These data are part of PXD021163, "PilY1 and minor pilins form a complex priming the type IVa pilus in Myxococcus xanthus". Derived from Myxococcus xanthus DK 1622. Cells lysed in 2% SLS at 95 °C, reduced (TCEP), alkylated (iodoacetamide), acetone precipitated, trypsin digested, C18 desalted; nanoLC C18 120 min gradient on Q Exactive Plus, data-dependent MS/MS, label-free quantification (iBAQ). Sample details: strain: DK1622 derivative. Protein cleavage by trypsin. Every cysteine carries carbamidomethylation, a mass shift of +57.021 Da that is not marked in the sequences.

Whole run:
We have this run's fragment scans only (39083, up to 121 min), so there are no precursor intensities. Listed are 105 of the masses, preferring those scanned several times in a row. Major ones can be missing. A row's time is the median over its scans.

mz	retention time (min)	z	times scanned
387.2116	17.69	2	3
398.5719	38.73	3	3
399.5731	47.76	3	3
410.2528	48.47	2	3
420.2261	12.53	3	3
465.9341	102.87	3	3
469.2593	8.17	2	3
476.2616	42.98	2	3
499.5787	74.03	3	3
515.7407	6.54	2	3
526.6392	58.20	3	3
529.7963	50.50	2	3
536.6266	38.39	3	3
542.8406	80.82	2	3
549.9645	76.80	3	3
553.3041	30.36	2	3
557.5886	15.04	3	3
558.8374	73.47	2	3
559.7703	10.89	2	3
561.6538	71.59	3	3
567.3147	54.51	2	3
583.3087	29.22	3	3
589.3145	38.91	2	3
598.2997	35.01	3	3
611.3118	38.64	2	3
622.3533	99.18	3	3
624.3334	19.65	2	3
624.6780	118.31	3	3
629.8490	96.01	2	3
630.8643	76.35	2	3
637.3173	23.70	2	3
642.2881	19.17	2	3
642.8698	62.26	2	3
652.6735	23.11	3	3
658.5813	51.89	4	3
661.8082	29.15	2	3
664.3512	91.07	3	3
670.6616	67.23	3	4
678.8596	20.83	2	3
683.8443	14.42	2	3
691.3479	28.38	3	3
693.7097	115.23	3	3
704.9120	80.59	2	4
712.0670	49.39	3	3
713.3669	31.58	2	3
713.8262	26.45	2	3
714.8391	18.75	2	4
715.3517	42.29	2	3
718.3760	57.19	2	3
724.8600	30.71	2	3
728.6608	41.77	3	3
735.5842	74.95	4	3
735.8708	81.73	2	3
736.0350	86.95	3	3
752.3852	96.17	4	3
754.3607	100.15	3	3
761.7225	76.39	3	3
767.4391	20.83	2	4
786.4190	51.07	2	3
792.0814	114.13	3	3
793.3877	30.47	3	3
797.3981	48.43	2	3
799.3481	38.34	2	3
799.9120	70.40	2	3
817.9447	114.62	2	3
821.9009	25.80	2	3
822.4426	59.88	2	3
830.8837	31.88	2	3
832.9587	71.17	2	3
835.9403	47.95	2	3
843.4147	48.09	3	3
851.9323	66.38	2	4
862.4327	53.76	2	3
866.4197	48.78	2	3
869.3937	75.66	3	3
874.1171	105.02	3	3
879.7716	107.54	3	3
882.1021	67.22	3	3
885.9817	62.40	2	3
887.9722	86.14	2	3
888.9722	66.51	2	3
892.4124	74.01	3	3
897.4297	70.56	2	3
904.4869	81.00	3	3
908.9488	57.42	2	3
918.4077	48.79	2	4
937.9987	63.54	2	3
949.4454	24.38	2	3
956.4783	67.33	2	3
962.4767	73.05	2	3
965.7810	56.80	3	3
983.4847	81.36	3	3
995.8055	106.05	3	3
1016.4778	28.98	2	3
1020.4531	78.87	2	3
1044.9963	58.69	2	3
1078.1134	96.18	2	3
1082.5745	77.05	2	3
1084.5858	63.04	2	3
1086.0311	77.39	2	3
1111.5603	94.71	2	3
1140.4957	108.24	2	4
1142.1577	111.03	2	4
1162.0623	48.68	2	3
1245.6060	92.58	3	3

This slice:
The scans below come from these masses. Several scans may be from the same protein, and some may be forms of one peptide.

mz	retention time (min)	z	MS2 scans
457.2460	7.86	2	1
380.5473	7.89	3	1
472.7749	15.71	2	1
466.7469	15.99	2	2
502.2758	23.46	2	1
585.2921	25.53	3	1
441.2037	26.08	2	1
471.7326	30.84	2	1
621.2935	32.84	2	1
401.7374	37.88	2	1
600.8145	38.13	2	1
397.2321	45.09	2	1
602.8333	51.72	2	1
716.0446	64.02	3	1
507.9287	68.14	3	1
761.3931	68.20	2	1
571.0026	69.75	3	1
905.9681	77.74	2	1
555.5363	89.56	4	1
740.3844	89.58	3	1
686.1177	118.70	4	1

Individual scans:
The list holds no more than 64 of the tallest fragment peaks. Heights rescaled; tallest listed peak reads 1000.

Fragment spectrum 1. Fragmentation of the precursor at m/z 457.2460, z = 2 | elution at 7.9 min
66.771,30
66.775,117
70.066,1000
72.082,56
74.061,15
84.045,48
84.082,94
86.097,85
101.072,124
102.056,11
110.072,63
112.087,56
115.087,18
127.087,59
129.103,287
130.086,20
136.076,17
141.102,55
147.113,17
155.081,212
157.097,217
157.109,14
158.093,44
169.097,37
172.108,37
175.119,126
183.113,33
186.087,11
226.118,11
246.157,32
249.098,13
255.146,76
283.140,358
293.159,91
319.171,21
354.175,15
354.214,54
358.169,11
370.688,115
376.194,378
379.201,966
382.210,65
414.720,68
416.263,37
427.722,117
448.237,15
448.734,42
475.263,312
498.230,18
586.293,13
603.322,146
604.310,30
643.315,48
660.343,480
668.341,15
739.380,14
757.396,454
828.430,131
Peak identities: no ion series assigned
ID: unidentified

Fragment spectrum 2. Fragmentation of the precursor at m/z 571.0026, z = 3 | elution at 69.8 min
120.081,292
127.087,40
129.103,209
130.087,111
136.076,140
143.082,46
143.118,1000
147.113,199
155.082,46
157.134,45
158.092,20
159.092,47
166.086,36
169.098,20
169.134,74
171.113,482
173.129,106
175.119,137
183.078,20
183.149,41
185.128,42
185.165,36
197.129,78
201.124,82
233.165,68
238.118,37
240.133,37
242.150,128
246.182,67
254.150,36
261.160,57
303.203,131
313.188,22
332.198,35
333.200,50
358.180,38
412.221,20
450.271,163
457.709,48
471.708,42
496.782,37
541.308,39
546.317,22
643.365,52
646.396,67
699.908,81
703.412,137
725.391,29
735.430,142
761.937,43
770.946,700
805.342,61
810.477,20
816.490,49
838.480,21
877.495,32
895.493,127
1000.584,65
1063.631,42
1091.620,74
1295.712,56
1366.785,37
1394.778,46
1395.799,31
Peak identities:
- F immonium, 120.08
- internal GP-CO, 127.09
- y1-H2O, 129.10
- y1-NH3, 130.09
- internal AA, 143.08
- a2, 143.12
- y1, 147.11
- internal GP, 155.08
- internal AL-CO, 157.13
- internal PV-CO, 169.13
- b2, 171.11
- internal SL-CO, 173.13
- internal AL, 185.13
- internal PV, 197.13
- internal SL, 201.12
- b3, 242.15
- y2, 246.18
- internal GPV, 254.15
- y3, 303.20
- b4, 313.19
- y4, 450.27
- y12^2, 643.37
- y6, 646.40
- y13^2, 699.91
- y7, 703.41
- y14^2, 735.43
- y15-H2O^2, 761.94
- y15^2, 770.95
- y8, 816.49
- b9-H2O, 877.50
- b9, 895.49
- y10, 1000.58
ID: AVAALREPSLGPVFGVK, probability 99%

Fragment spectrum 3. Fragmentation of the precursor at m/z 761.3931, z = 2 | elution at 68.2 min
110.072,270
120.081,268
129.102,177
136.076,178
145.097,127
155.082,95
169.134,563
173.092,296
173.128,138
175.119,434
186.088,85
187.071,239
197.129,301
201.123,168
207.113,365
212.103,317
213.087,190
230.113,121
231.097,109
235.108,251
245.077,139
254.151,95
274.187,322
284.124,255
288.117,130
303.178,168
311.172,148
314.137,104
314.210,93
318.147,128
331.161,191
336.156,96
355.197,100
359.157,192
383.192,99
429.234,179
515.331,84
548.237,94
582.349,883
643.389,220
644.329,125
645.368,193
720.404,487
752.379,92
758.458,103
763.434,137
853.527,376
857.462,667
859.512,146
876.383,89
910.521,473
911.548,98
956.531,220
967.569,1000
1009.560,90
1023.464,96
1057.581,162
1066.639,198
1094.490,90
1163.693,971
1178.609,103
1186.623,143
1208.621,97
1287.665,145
Peak identities:
- H immonium, 110.07
- F immonium, 120.08
- y1, 175.12
- a2, 207.11
- b2, 235.11
- y2, 274.19
- b3-H2O, 318.15
- b3, 336.16
- y7^2, 429.23
- b5-H2O, 548.24
- y5-H2O, 645.37
- y6, 720.40
- precursor-H2O^2, 752.38
- y7, 857.46
- y8, 956.53
- y9, 1057.58
- y10, 1186.62
- y11, 1287.67
ID: SFTETVHGLFEVR, probability 90%
Probably mixed in: ATGEPVGGPLGALVQR [z=2] - b2 173.09, b3 230.11, y2 303.18, b4 359.16, y4 515.33, y6 643.39, y8 853.53, y10 967.57, y11 1066.64, y12 1163.69

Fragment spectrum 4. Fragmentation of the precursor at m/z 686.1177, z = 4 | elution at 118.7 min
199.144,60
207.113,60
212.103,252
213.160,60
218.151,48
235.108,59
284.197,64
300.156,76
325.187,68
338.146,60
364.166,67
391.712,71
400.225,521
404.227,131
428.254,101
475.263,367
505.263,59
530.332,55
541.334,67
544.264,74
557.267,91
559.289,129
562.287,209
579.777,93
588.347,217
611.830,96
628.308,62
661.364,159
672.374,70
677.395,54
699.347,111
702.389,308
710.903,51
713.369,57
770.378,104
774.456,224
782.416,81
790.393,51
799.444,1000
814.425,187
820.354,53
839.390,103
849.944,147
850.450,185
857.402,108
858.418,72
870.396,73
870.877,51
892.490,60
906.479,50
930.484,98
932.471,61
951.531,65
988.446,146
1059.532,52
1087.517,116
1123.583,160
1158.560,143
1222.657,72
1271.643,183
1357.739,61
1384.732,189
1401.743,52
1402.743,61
Peak identities:
- internal PN, 212.10
- internal VAL, 284.20
- internal DAL, 300.16
- internal PNL, 325.19
- y7-NH3^2, 391.71
- y7^2, 400.23
- y3, 404.23
- internal LKDA, 428.25
- y4, 475.26
- b11^2, 544.26
- b5, 557.27
- b12^2, 579.78
- y5, 588.35
- b6, 628.31
- b7, 699.35
- y6, 702.39
- b8, 770.38
- y7-NH3, 782.42
- y7, 799.44
- b16^2, 814.43
- b9-H2O, 839.39
- b17^2, 849.94
- b17^2 iso1, 850.45
- b9, 857.40
- b18^2, 906.48
- y8, 930.48
- b10, 988.45
- a11, 1059.53
- b11, 1087.52
- b12, 1158.56
- b13, 1271.64
- y12, 1357.74
- b14, 1384.73
ID: ARDVDAAASMVALLKDALMPNLAQTR, probability 98%

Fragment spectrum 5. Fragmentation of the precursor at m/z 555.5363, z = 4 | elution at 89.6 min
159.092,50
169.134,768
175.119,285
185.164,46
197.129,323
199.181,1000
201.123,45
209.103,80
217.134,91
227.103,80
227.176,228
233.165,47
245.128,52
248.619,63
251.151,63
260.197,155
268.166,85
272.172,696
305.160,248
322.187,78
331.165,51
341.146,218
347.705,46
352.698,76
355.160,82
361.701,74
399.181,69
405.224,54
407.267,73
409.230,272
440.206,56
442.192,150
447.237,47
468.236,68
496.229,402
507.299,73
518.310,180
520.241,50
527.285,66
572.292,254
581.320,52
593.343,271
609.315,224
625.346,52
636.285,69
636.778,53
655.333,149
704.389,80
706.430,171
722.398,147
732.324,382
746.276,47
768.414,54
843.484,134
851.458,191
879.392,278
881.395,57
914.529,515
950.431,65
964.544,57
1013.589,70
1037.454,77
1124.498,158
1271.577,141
Peak identities:
- y1, 175.12
- a2, 199.18
- internal PF-CO, 217.13
- b2, 227.18
- internal PF, 245.13
- internal HL, 251.15
- y2, 272.17
- b7-H2O^2, 352.70
- b7^2, 361.70
- y3, 409.23
- internal PFGGH, 496.23
- y4, 572.29
- internal PFGGHL, 609.32
- y10^2, 636.29
- b7-H2O, 704.39
- b7, 722.40
- y5, 732.32
- y6, 879.39
- y7, 950.43
- y8, 1037.45
- y9, 1124.50
ID: LIPFGGHLLFSSAFCYHPR, probability 99%

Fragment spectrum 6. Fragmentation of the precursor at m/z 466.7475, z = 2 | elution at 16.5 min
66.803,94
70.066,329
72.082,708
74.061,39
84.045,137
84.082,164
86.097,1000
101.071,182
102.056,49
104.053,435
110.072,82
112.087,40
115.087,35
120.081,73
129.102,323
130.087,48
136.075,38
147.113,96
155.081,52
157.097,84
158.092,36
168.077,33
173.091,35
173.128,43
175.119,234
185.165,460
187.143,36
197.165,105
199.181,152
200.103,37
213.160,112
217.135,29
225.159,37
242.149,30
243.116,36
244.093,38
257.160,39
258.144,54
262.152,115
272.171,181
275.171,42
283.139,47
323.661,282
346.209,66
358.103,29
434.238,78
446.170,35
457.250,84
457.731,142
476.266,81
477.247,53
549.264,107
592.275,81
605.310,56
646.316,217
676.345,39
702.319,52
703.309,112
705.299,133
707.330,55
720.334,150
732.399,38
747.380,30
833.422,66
Peak identities:
- V immonium, 72.08
- Q-NH3 immonium, 84.05
- K-NH3 immonium, 84.08
- L/I immonium, 86.10
- Q immonium, 101.07
- M immonium, 104.05
- y1-H2O, 129.10
- y1-NH3, 130.09
- y1, 147.11
- a2, 185.17
- internal AQ, 200.10
- b2, 213.16
- internal LQ, 242.15
- internal QD, 244.09
- y2-H2O, 257.16
- y2-NH3, 258.14
- y2, 275.17
- y3, 346.21
- internal QDMA, 446.17
- y4, 477.25
- y5, 592.28
- y6-H2O, 702.32
- y6-NH3, 703.31
- y6, 720.33
- y7, 833.42
ID: VLQDMAQK, probability 99%

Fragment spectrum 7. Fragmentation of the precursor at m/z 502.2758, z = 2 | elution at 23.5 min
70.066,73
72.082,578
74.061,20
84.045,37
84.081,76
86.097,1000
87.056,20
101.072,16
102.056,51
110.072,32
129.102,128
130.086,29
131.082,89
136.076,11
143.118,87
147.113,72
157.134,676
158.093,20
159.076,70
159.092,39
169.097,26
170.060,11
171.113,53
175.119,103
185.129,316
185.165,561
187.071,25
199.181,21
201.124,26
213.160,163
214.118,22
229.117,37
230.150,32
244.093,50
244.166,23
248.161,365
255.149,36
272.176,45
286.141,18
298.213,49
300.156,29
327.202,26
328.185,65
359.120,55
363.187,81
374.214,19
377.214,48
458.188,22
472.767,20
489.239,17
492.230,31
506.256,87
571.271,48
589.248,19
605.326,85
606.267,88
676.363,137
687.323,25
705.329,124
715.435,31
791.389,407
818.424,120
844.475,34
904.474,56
Peak identities:
- V immonium, 72.08
- T immonium, 74.06
- E-H2O immonium, 84.05
- L/I immonium, 86.10
- E immonium, 102.06
- internal AV-CO, 143.12
- y1-NH3, 158.09
- internal DA-CO, 159.08
- internal AV, 171.11
- y1, 175.12
- a2, 185.17
- internal DA, 187.07
- internal LD-CO, 201.12
- b2, 213.16
- internal LD, 229.12
- internal DAV, 286.14
- internal LDA, 300.16
- b3, 328.19
- y3, 377.21
- y4, 506.26
- y5, 605.33
- y6, 676.36
- y7, 791.39
- y8, 904.47
ID: VLDAVETTR, probability 99%

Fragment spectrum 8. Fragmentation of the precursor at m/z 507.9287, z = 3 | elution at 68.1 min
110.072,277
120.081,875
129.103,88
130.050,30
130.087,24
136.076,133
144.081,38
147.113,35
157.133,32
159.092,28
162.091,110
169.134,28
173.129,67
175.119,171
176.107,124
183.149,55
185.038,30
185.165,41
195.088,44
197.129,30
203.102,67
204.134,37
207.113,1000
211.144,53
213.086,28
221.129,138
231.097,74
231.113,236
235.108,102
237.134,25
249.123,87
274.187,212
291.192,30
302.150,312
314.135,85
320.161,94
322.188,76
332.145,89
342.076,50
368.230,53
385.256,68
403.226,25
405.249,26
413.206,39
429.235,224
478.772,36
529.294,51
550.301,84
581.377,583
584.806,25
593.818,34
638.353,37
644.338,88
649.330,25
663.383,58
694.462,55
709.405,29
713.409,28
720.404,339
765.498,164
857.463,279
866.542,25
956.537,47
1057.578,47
The same neutral mass as scan 3, at another charge and at about the same time. Shared peaks include that scan's b2, y1, y2, y6, y7, y7^2, y8 and y9.
Peak identities:
- H immonium, 110.07
- F immonium, 120.08
- y1, 175.12
- internal HG, 195.09
- internal TE-CO, 203.10
- a2, 207.11
- internal TE-H2O, 213.09
- internal TE, 231.10
- b2, 235.11
- internal VH, 237.13
- y2, 274.19
- internal TET-H2O, 314.14
- internal TET, 332.15
- y3, 403.23
- y7^2, 429.24
- y8^2, 478.77
- y9^2, 529.29
- y4, 550.30
- y10-H2O^2, 584.81
- y10^2, 593.82
- y11^2, 644.34
- y5, 663.38
- y6, 720.40
- y7, 857.46
- y8, 956.54
- y9, 1057.58
ID: SFTETVHGLFEVR, probability 99%
Probably mixed in: FTALPVPIR [z=2] - b2 249.12, b3 320.16, y3 385.26, y5 581.38, y6 694.46, y7 765.50, y8 866.54

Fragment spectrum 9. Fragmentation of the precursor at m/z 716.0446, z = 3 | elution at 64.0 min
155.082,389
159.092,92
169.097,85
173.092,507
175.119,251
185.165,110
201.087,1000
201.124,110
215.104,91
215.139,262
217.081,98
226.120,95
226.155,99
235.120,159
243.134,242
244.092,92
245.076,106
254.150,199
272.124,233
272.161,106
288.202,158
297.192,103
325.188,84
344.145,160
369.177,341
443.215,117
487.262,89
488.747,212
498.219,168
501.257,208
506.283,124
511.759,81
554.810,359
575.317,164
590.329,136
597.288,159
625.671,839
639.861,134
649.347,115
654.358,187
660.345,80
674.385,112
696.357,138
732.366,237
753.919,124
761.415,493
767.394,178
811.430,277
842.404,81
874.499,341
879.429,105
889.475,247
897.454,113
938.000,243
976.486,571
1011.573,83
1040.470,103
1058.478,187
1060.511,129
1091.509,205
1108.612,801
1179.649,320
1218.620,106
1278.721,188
Peak identities:
- internal PG, 155.08
- internal AP, 169.10
- a2, 173.09
- y1, 175.12
- b2, 201.09
- internal LS, 201.12
- internal VD, 215.10
- internal DE-CO, 217.08
- internal APG, 226.12
- internal PH, 235.12
- internal DE, 245.08
- internal PGV, 254.15
- b3, 272.12
- internal APGV, 325.19
- internal VDE, 344.15
- b4, 369.18
- internal VDEV, 443.22
- internal PGVDE, 498.22
- y9^2, 506.28
- y10^2, 554.81
- y5, 575.32
- y11^2, 590.33
- internal PGVDEV, 597.29
- y18^3, 625.67
- y12^2, 639.86
- y19^3, 649.35
- y6, 674.39
- y14^2, 753.92
- y7, 761.42
- y15^2, 811.43
- y8, 874.50
- y17^2, 889.48
- y18^2, 938.00
- y10, 1108.61
- y11, 1179.65
- y12, 1278.72
ID: AEAPGVDEVVAPHLSVTEAVR, probability 99%

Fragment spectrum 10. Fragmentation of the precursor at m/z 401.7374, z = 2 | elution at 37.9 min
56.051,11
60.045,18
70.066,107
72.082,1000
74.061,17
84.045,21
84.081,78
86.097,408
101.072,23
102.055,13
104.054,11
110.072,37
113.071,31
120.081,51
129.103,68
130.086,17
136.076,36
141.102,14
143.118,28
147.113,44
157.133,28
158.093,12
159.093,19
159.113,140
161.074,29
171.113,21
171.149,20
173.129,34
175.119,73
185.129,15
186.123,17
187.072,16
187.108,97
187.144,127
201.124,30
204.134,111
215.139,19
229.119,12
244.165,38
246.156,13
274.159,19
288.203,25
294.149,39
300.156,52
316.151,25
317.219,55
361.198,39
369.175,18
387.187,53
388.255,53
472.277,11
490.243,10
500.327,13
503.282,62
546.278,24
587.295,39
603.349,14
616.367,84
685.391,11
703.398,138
Peak identities:
- S immonium, 60.05
- V immonium, 72.08
- K-NH3 immonium, 84.08
- L/I immonium, 86.10
- y1-H2O, 129.10
- y1-NH3, 130.09
- internal LG-CO, 143.12
- y1, 147.11
- internal AL-CO, 157.13
- a2, 159.11
- internal LG, 171.11
- internal SL-CO, 173.13
- internal AL, 185.13
- y2-H2O, 186.12
- internal DA, 187.07
- b2, 187.11
- internal SL, 201.12
- y2, 204.13
- internal LD, 229.12
- internal LDA, 300.16
- internal SLD, 316.15
- y3, 317.22
- internal SLDA, 387.19
- y4, 388.26
- y5, 503.28
- y6, 616.37
- y7-H2O, 685.39
- y7, 703.40
ID: VSLDALGK, probability 99%

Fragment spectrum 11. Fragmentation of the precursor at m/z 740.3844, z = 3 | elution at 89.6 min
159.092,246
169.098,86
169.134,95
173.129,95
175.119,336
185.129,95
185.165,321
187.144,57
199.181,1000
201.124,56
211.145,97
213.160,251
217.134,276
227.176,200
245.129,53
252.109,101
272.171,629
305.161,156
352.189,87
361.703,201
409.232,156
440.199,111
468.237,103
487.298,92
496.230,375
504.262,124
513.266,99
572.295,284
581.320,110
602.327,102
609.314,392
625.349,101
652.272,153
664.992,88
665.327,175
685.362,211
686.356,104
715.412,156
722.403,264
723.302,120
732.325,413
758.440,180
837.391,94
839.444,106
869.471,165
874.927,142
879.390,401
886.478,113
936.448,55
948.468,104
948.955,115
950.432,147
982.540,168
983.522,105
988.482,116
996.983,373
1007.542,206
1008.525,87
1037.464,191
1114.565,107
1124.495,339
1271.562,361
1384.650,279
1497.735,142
Same neutral mass as scan 5, in a different charge state and at about the same time. The peaks in common include scan 5's y2, y3, y4, y5, y6, y7, y8 and y9.
Peak identities:
- y1, 175.12
- a2, 199.18
- internal IP, 211.15
- internal PF-CO, 217.13
- b2, 227.18
- internal PF, 245.13
- internal GGH, 252.11
- y2, 272.17
- b7^2, 361.70
- y3, 409.23
- y6^2, 440.20
- internal PFGGH, 496.23
- y4, 572.30
- internal PFGGHL, 609.31
- y17^3, 664.99
- y17^3 iso1, 665.33
- b7, 722.40
- y5, 732.33
- y15^2, 874.93
- y6, 879.39
- y7, 950.43
- y17^2, 996.98
- y8, 1037.46
- y9, 1124.50
- y10, 1271.56
- y11, 1384.65
- y12, 1497.74
ID: LIPFGGHLLFSSAFCYHPR, probability 90%

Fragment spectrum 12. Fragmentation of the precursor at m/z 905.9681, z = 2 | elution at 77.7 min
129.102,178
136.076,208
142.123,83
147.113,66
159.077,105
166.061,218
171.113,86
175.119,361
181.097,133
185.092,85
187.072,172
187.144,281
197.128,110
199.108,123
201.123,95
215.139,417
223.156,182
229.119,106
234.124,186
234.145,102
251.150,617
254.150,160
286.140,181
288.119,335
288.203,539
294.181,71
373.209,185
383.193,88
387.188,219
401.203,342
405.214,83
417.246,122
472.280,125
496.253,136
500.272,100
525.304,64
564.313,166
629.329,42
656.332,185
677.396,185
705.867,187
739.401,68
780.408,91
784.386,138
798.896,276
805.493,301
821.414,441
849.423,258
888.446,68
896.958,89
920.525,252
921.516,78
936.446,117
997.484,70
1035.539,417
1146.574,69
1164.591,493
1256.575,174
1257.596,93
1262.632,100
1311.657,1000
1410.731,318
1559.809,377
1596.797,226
Peak identities:
- internal TG, 159.08
- y1, 175.12
- internal GE, 187.07
- a2, 187.14
- b2-H2O, 197.13
- internal EV-CO, 201.12
- b2, 215.14
- internal EV, 229.12
- b3-H2O, 254.15
- internal GEV, 286.14
- internal TGE, 288.12
- y2, 288.20
- a4, 373.21
- b4-H2O, 383.19
- internal TGEV, 387.19
- b4, 401.20
- y3, 417.25
- a5, 472.28
- b5, 500.27
- y4, 564.31
- b6-H2O, 629.33
- y10^2, 656.33
- y5, 677.40
- y11^2, 705.87
- y13^2, 798.90
- y6, 805.49
- y14^2, 849.42
- precursor-H2O^2, 896.96
- y7, 920.53
- y8, 1035.54
- y9-H2O, 1146.57
- y9, 1164.59
- y10, 1311.66
- y11, 1410.73
- y13, 1596.80
ID: LTGEVFEDDKLFELR, probability 99%

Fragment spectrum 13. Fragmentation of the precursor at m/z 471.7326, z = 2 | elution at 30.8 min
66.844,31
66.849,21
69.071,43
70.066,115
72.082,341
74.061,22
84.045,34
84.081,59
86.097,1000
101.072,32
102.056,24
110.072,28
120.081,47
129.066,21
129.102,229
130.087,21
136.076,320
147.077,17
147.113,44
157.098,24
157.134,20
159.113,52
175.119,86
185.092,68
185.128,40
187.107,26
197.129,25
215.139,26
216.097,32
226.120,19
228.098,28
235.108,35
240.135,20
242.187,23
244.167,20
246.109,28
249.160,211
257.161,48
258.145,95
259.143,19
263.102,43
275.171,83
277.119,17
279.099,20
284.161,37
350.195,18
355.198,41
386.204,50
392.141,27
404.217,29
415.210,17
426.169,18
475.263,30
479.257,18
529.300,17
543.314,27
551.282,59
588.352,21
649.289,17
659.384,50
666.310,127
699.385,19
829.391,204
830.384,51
Peak identities:
- E-H2O immonium, 84.05
- K-NH3 immonium, 84.08
- L/I immonium, 86.10
- Q immonium, 101.07
- E immonium, 102.06
- F immonium, 120.08
- y1-H2O, 129.10
- y1-NH3, 130.09
- Y immonium, 136.08
- y1, 147.11
- internal DF-CO, 235.11
- a2, 249.16
- y2-H2O, 257.16
- y2-NH3, 258.15
- b2-H2O, 259.14
- internal DF, 263.10
- y2, 275.17
- internal FE, 277.12
- internal YD, 279.10
- y3-H2O, 386.20
- y3, 404.22
- internal YDF, 426.17
- y4, 551.28
- y5-NH3, 649.29
- y5, 666.31
ID: IYDFEQK, probability 99%

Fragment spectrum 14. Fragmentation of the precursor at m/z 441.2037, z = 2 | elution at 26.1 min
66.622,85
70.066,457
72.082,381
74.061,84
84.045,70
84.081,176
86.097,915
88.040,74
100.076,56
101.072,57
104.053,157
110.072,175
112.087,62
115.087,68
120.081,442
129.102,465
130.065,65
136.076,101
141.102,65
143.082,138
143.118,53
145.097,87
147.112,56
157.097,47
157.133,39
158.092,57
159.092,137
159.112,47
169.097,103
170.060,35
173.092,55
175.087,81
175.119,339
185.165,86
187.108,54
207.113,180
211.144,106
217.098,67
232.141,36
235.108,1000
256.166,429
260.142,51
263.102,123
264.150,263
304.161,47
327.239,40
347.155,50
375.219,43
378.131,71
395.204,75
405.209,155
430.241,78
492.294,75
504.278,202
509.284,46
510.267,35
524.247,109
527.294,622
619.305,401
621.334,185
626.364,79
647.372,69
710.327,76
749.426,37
Peak identities:
- V immonium, 72.08
- T immonium, 74.06
- E-H2O immonium, 84.05
- a1, 88.04
- R-NH3 immonium, 112.09
- F immonium, 120.08
- y1-NH3, 158.09
- y1, 175.12
- a2, 235.11
- b2, 263.10
- y2, 304.16
- b3, 378.13
- y3, 405.21
- y4, 504.28
- y5, 619.31
ID: DFDVTER, probability 99%

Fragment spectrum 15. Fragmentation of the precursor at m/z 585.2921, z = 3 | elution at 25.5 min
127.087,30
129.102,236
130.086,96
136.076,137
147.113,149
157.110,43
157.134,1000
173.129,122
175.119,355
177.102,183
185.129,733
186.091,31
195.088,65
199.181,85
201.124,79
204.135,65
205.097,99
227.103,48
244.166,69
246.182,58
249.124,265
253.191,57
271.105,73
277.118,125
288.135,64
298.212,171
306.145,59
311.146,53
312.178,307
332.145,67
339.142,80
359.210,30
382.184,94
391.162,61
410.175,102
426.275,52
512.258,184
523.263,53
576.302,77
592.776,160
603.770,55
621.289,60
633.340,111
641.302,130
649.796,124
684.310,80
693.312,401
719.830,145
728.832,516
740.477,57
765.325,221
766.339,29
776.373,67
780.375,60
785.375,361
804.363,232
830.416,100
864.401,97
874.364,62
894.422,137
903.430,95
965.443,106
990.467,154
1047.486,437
Peak identities:
- Y immonium, 136.08
- y1-H2O, 157.11
- a2, 157.13
- y1, 175.12
- b2, 185.13
- internal GH, 195.09
- b3, 298.21
- y2, 312.18
- internal SGGH, 339.14
- y4, 512.26
- y10^2, 592.78
- y11^2, 621.29
- y5, 641.30
- y12^2, 649.80
- y13-H2O^2, 684.31
- y13^2, 693.31
- y14-H2O^2, 719.83
- y14^2, 728.83
- y15-H2O^2, 776.37
- y15^2, 785.38
- y6, 804.36
- y7, 903.43
- y8, 990.47
- y9, 1047.49
ID: ALLASGGHGSVYEAEHR, probability 99%

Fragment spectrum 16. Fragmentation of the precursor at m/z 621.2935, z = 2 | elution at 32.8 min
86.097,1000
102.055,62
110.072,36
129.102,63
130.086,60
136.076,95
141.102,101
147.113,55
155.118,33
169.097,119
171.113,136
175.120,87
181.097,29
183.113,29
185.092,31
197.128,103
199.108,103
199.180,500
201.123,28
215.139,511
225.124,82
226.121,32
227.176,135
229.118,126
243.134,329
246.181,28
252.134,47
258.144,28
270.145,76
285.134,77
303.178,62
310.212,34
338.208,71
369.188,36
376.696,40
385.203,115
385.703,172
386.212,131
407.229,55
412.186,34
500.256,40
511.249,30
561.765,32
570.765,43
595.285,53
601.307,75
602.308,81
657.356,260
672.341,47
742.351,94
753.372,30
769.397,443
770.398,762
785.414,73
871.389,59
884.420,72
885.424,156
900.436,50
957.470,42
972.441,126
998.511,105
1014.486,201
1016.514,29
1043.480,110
Peak identities:
- E immonium, 102.06
- Y immonium, 136.08
- a2, 171.11
- y1, 175.12
- b2-H2O, 181.10
- b2, 199.11
- b3-H2O, 252.13
- b3, 270.15
- y2, 303.18
- y9-H2O^2, 561.77
- y9^2, 570.77
- y4, 595.29
- y5, 742.35
- y6, 871.39
- y7, 972.44
- y8, 1043.48
ID: TPATEFYEQR, probability 90%
Probably mixed in: ELLDPATNPNR [z=2] - b2 243.13, y4 500.26, y5 601.31, y6 672.34, y7 769.40, y8 884.42

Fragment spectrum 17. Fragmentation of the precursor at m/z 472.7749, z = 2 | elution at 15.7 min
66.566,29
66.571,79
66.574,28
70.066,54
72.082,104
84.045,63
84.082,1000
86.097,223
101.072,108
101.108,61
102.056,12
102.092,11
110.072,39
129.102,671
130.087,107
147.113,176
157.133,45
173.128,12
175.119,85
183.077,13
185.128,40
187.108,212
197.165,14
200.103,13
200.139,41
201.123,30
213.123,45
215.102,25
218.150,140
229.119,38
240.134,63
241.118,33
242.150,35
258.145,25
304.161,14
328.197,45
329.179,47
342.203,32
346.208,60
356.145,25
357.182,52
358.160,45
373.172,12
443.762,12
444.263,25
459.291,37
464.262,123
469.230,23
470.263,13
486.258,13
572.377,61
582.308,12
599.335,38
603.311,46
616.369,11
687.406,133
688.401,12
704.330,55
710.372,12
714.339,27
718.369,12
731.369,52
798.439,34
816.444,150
Peak identities:
- E-H2O immonium, 84.05
- K-NH3 immonium, 84.08
- L/I immonium, 86.10
- Q immonium, 101.07
- a1, 101.11
- E immonium, 102.06
- y1-H2O, 129.10
- y1-NH3, 130.09
- y1, 147.11
- y2-H2O, 200.14
- y2-NH3, 201.12
- y2, 218.15
- b2-H2O, 240.13
- b2-NH3, 241.12
- b2, 258.15
- y3-H2O, 328.20
- y3-NH3, 329.18
- internal DLL, 342.20
- y3, 346.21
- b3-NH3, 356.15
- internal EDL, 358.16
- b3, 373.17
- y4, 459.29
- precursor-NH3^2, 464.26
- b4-NH3, 469.23
- internal DLLQ, 470.26
- b4, 486.26
- y5, 572.38
- b5-NH3, 582.31
- b5, 599.34
- y6, 687.41
- b6-NH3, 710.37
- b7, 798.44
- y7, 816.44
ID: KEDLLQAK, probability 99%

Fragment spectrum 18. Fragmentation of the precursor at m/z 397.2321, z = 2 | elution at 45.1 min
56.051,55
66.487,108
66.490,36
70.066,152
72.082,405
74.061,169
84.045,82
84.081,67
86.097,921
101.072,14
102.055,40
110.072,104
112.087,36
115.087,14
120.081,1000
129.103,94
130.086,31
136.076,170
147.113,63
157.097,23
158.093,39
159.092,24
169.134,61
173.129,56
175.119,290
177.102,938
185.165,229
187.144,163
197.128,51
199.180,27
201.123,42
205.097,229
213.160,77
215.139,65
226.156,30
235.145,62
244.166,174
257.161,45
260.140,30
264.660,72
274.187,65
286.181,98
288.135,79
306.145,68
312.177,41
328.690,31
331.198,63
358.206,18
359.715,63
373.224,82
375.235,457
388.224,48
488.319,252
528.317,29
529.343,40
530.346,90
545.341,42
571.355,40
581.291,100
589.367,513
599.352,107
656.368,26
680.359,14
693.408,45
Peak identities:
- V immonium, 72.08
- T immonium, 74.06
- L/I immonium, 86.10
- R-NH3 immonium, 112.09
- F immonium, 120.08
- y1-NH3, 158.09
- internal TV-CO, 173.13
- y1, 175.12
- a2, 177.10
- internal TL-CO, 187.14
- internal TL-H2O, 197.13
- internal TV, 201.12
- b2, 205.10
- internal TL, 215.14
- y2-NH3, 257.16
- y2, 274.19
- y5-H2O^2, 286.18
- b3-H2O, 288.14
- b3, 306.15
- y3-NH3, 358.21
- y6-H2O^2, 359.72
- y3, 375.24
- precursor-H2O^2, 388.22
- y4, 488.32
- y5-H2O, 571.36
- y5, 589.37
ID: GFTLTVR, probability 99%

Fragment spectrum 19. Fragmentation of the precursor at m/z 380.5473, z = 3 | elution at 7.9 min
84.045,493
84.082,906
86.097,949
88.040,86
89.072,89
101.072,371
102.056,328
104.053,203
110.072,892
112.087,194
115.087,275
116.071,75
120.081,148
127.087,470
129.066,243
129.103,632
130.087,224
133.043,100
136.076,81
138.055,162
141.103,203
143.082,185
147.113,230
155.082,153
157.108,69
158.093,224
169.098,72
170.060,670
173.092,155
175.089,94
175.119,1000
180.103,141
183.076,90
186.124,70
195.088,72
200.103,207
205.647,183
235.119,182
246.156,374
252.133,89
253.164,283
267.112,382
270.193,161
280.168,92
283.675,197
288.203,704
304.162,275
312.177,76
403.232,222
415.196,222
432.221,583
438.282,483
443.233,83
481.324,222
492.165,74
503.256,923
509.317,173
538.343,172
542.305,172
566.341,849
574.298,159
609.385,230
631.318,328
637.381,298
Peak identities:
- E-H2O immonium, 84.05
- L/I immonium, 86.10
- Q immonium, 101.07
- E immonium, 102.06
- R-NH3 immonium, 112.09
- internal AA-CO, 115.09
- b2-NH3^2, 127.09
- internal AG, 129.07
- internal PA-CO, 141.10
- internal AA, 143.08
- y1-H2O, 157.11
- y1-NH3, 158.09
- internal PA, 169.10
- y1, 175.12
- internal AQ, 200.10
- b5-H2O^2, 246.16
- y4^2, 252.13
- b2-NH3, 253.16
- b2, 270.19
- b6^2, 283.68
- y2, 304.16
- y3-NH3, 415.20
- y3, 432.22
- b4, 438.28
- a5, 481.32
- y4, 503.26
- b5, 509.32
- a6, 538.34
- b6, 566.34
- y5, 574.30
- a7, 609.39
- y6, 631.32
- b7, 637.38
ID: IRPAAGAAQER, probability 99%

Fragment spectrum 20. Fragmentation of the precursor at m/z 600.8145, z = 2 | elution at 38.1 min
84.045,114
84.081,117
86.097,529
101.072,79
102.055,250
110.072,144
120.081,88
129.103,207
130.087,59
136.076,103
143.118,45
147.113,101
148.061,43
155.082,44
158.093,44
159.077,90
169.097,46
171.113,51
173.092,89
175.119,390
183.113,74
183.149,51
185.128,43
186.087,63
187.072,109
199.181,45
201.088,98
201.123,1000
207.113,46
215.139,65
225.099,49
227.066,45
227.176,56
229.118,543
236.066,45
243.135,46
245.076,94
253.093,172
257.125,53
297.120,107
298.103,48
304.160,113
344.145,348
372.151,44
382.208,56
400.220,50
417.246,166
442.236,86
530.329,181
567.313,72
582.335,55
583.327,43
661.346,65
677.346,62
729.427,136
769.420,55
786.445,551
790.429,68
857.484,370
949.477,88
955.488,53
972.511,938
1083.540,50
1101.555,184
Peak identities:
- E-H2O immonium, 84.05
- L/I immonium, 86.10
- Q immonium, 101.07
- E immonium, 102.06
- y1-NH3, 158.09
- internal DA-CO, 159.08
- y1, 175.12
- internal AL, 185.13
- internal GQ, 186.09
- internal DA, 187.07
- internal LL-CO, 199.18
- a2, 201.12
- internal LE-CO, 215.14
- internal ED-H2O, 227.07
- internal LL, 227.18
- b2, 229.12
- internal LE, 243.14
- internal ED, 245.08
- internal AGQ, 257.13
- y2, 304.16
- b3, 344.15
- internal DAGQ, 372.15
- y3-NH3, 400.22
- y3, 417.25
- y4, 530.33
- y6, 729.43
- y7-NH3, 769.42
- y7, 786.45
- y8, 857.48
- y9-NH3, 955.49
- y9, 972.51
- y10-H2O, 1083.54
- y10, 1101.56
ID: VEDAGQALLER, probability 99%

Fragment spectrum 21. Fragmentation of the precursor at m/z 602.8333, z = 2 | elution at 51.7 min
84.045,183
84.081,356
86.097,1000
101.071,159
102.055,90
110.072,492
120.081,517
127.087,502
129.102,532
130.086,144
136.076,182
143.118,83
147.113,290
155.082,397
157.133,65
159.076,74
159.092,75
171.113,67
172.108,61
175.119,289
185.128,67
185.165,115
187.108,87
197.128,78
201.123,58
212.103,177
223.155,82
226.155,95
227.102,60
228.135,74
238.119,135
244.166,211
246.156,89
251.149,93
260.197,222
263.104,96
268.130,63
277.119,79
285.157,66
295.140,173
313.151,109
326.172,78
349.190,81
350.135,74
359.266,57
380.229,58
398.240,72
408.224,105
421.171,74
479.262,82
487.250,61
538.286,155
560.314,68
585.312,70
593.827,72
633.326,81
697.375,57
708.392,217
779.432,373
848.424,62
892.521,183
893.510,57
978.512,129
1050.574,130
Peak identities:
- E-H2O immonium, 84.05
- K-NH3 immonium, 84.08
- L/I immonium, 86.10
- E immonium, 102.06
- a2, 127.09
- y1-H2O, 129.10
- y1-NH3, 130.09
- Y immonium, 136.08
- y1, 147.11
- b2, 155.08
- internal LA-CO, 157.13
- internal GT, 159.08
- internal LA, 185.13
- b3, 212.10
- y2, 260.20
- a4, 285.16
- b4-H2O, 295.14
- b4, 313.15
- internal GEY, 350.14
- y3, 359.27
- b5-H2O, 408.22
- internal AGEY, 421.17
- b6-H2O, 479.26
- precursor-H2O^2, 593.83
- y6, 708.39
- y7, 779.43
- y8, 892.52
- y10, 1050.57
ID: GPGTLAGEYVLK, probability 99%

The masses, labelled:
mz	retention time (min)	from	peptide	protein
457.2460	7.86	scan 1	unlabelled	-
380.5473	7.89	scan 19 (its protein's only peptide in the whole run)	IRPAAGAAQER	Uncharacterized protein (Q1D716) (rests on one peptide)
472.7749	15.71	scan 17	KEDLLQAK	Uncharacterized protein (Q1D6L6)
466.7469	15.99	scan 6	VLQDMAQK	Serine/threonine protein kinase (Q1DDT2)
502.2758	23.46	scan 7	VLDAVETTR	MXAN_1986
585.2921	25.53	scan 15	ALLASGGHGSVYEAEHR	Serine/threonine protein kinase (Q1DDT2)
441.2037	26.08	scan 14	DFDVTER	Uncharacterized protein (Q1D6L6)
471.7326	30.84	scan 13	IYDFEQK	Uncharacterized protein (Q1D6L6)
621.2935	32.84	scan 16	TPATEFYEQR	Uncharacterized protein (Q1D6L6)
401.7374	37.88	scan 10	VSLDALGK	fhs
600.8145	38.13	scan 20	VEDAGQALLER	MXAN_1986
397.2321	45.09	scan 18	GFTLTVR	fhs
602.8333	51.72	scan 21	GPGTLAGEYVLK	Serine/threonine protein kinase (Q1DDT2)
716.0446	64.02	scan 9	AEAPGVDEVVAPHLSVTEAVR	MXAN_1986
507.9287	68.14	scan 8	SFTETVHGLFEVR	Uncharacterized protein (Q1D6L6)
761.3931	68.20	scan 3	SFTETVHGLFEVR	Uncharacterized protein (Q1D6L6)
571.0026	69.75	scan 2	AVAALREPSLGPVFGVK	fhs
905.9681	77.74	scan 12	LTGEVFEDDKLFELR	Uncharacterized protein (Q1D6L6)
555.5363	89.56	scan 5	LIPFGGHLLFSSAFCYHPR	Uncharacterized protein (Q1D6L6)
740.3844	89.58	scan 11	LIPFGGHLLFSSAFCYHPR	Uncharacterized protein (Q1D6L6)
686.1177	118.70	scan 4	ARDVDAAASMVALLKDALMPNLAQTR	fhs

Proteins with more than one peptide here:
- Scans 2, 4, 10 and 18: 4 peptides of Formate--tetrahydrofolate ligase (fhs, Q1DFW5). These scans cover residues 30-37, 78-94, 224-249 and 497-503 of its 551 residues.
- Scans 3, 5, 8, 11, 12, 13, 14, 16 and 17: 7 peptides of Uncharacterized protein (MXAN_3513, Q1D6L6). These scans cover residues 32-39, 45-59, 79-88, 102-114, 131-137, 153-171 and 218-224 of its 226 residues.
- Scans 6, 15 and 21: 3 peptides of Serine/threonine protein kinase (MXAN_0930, Q1DDT2). These scans cover residues 37-65 and 402-409 of its 473 residues.
- Scans 7, 9 and 20: 3 peptides of Nucleoside triphosphate pyrophosphatase (MXAN_1986, Q1DAV2). These scans cover residues 26-46, 115-123 and 152-162 of its 190 residues.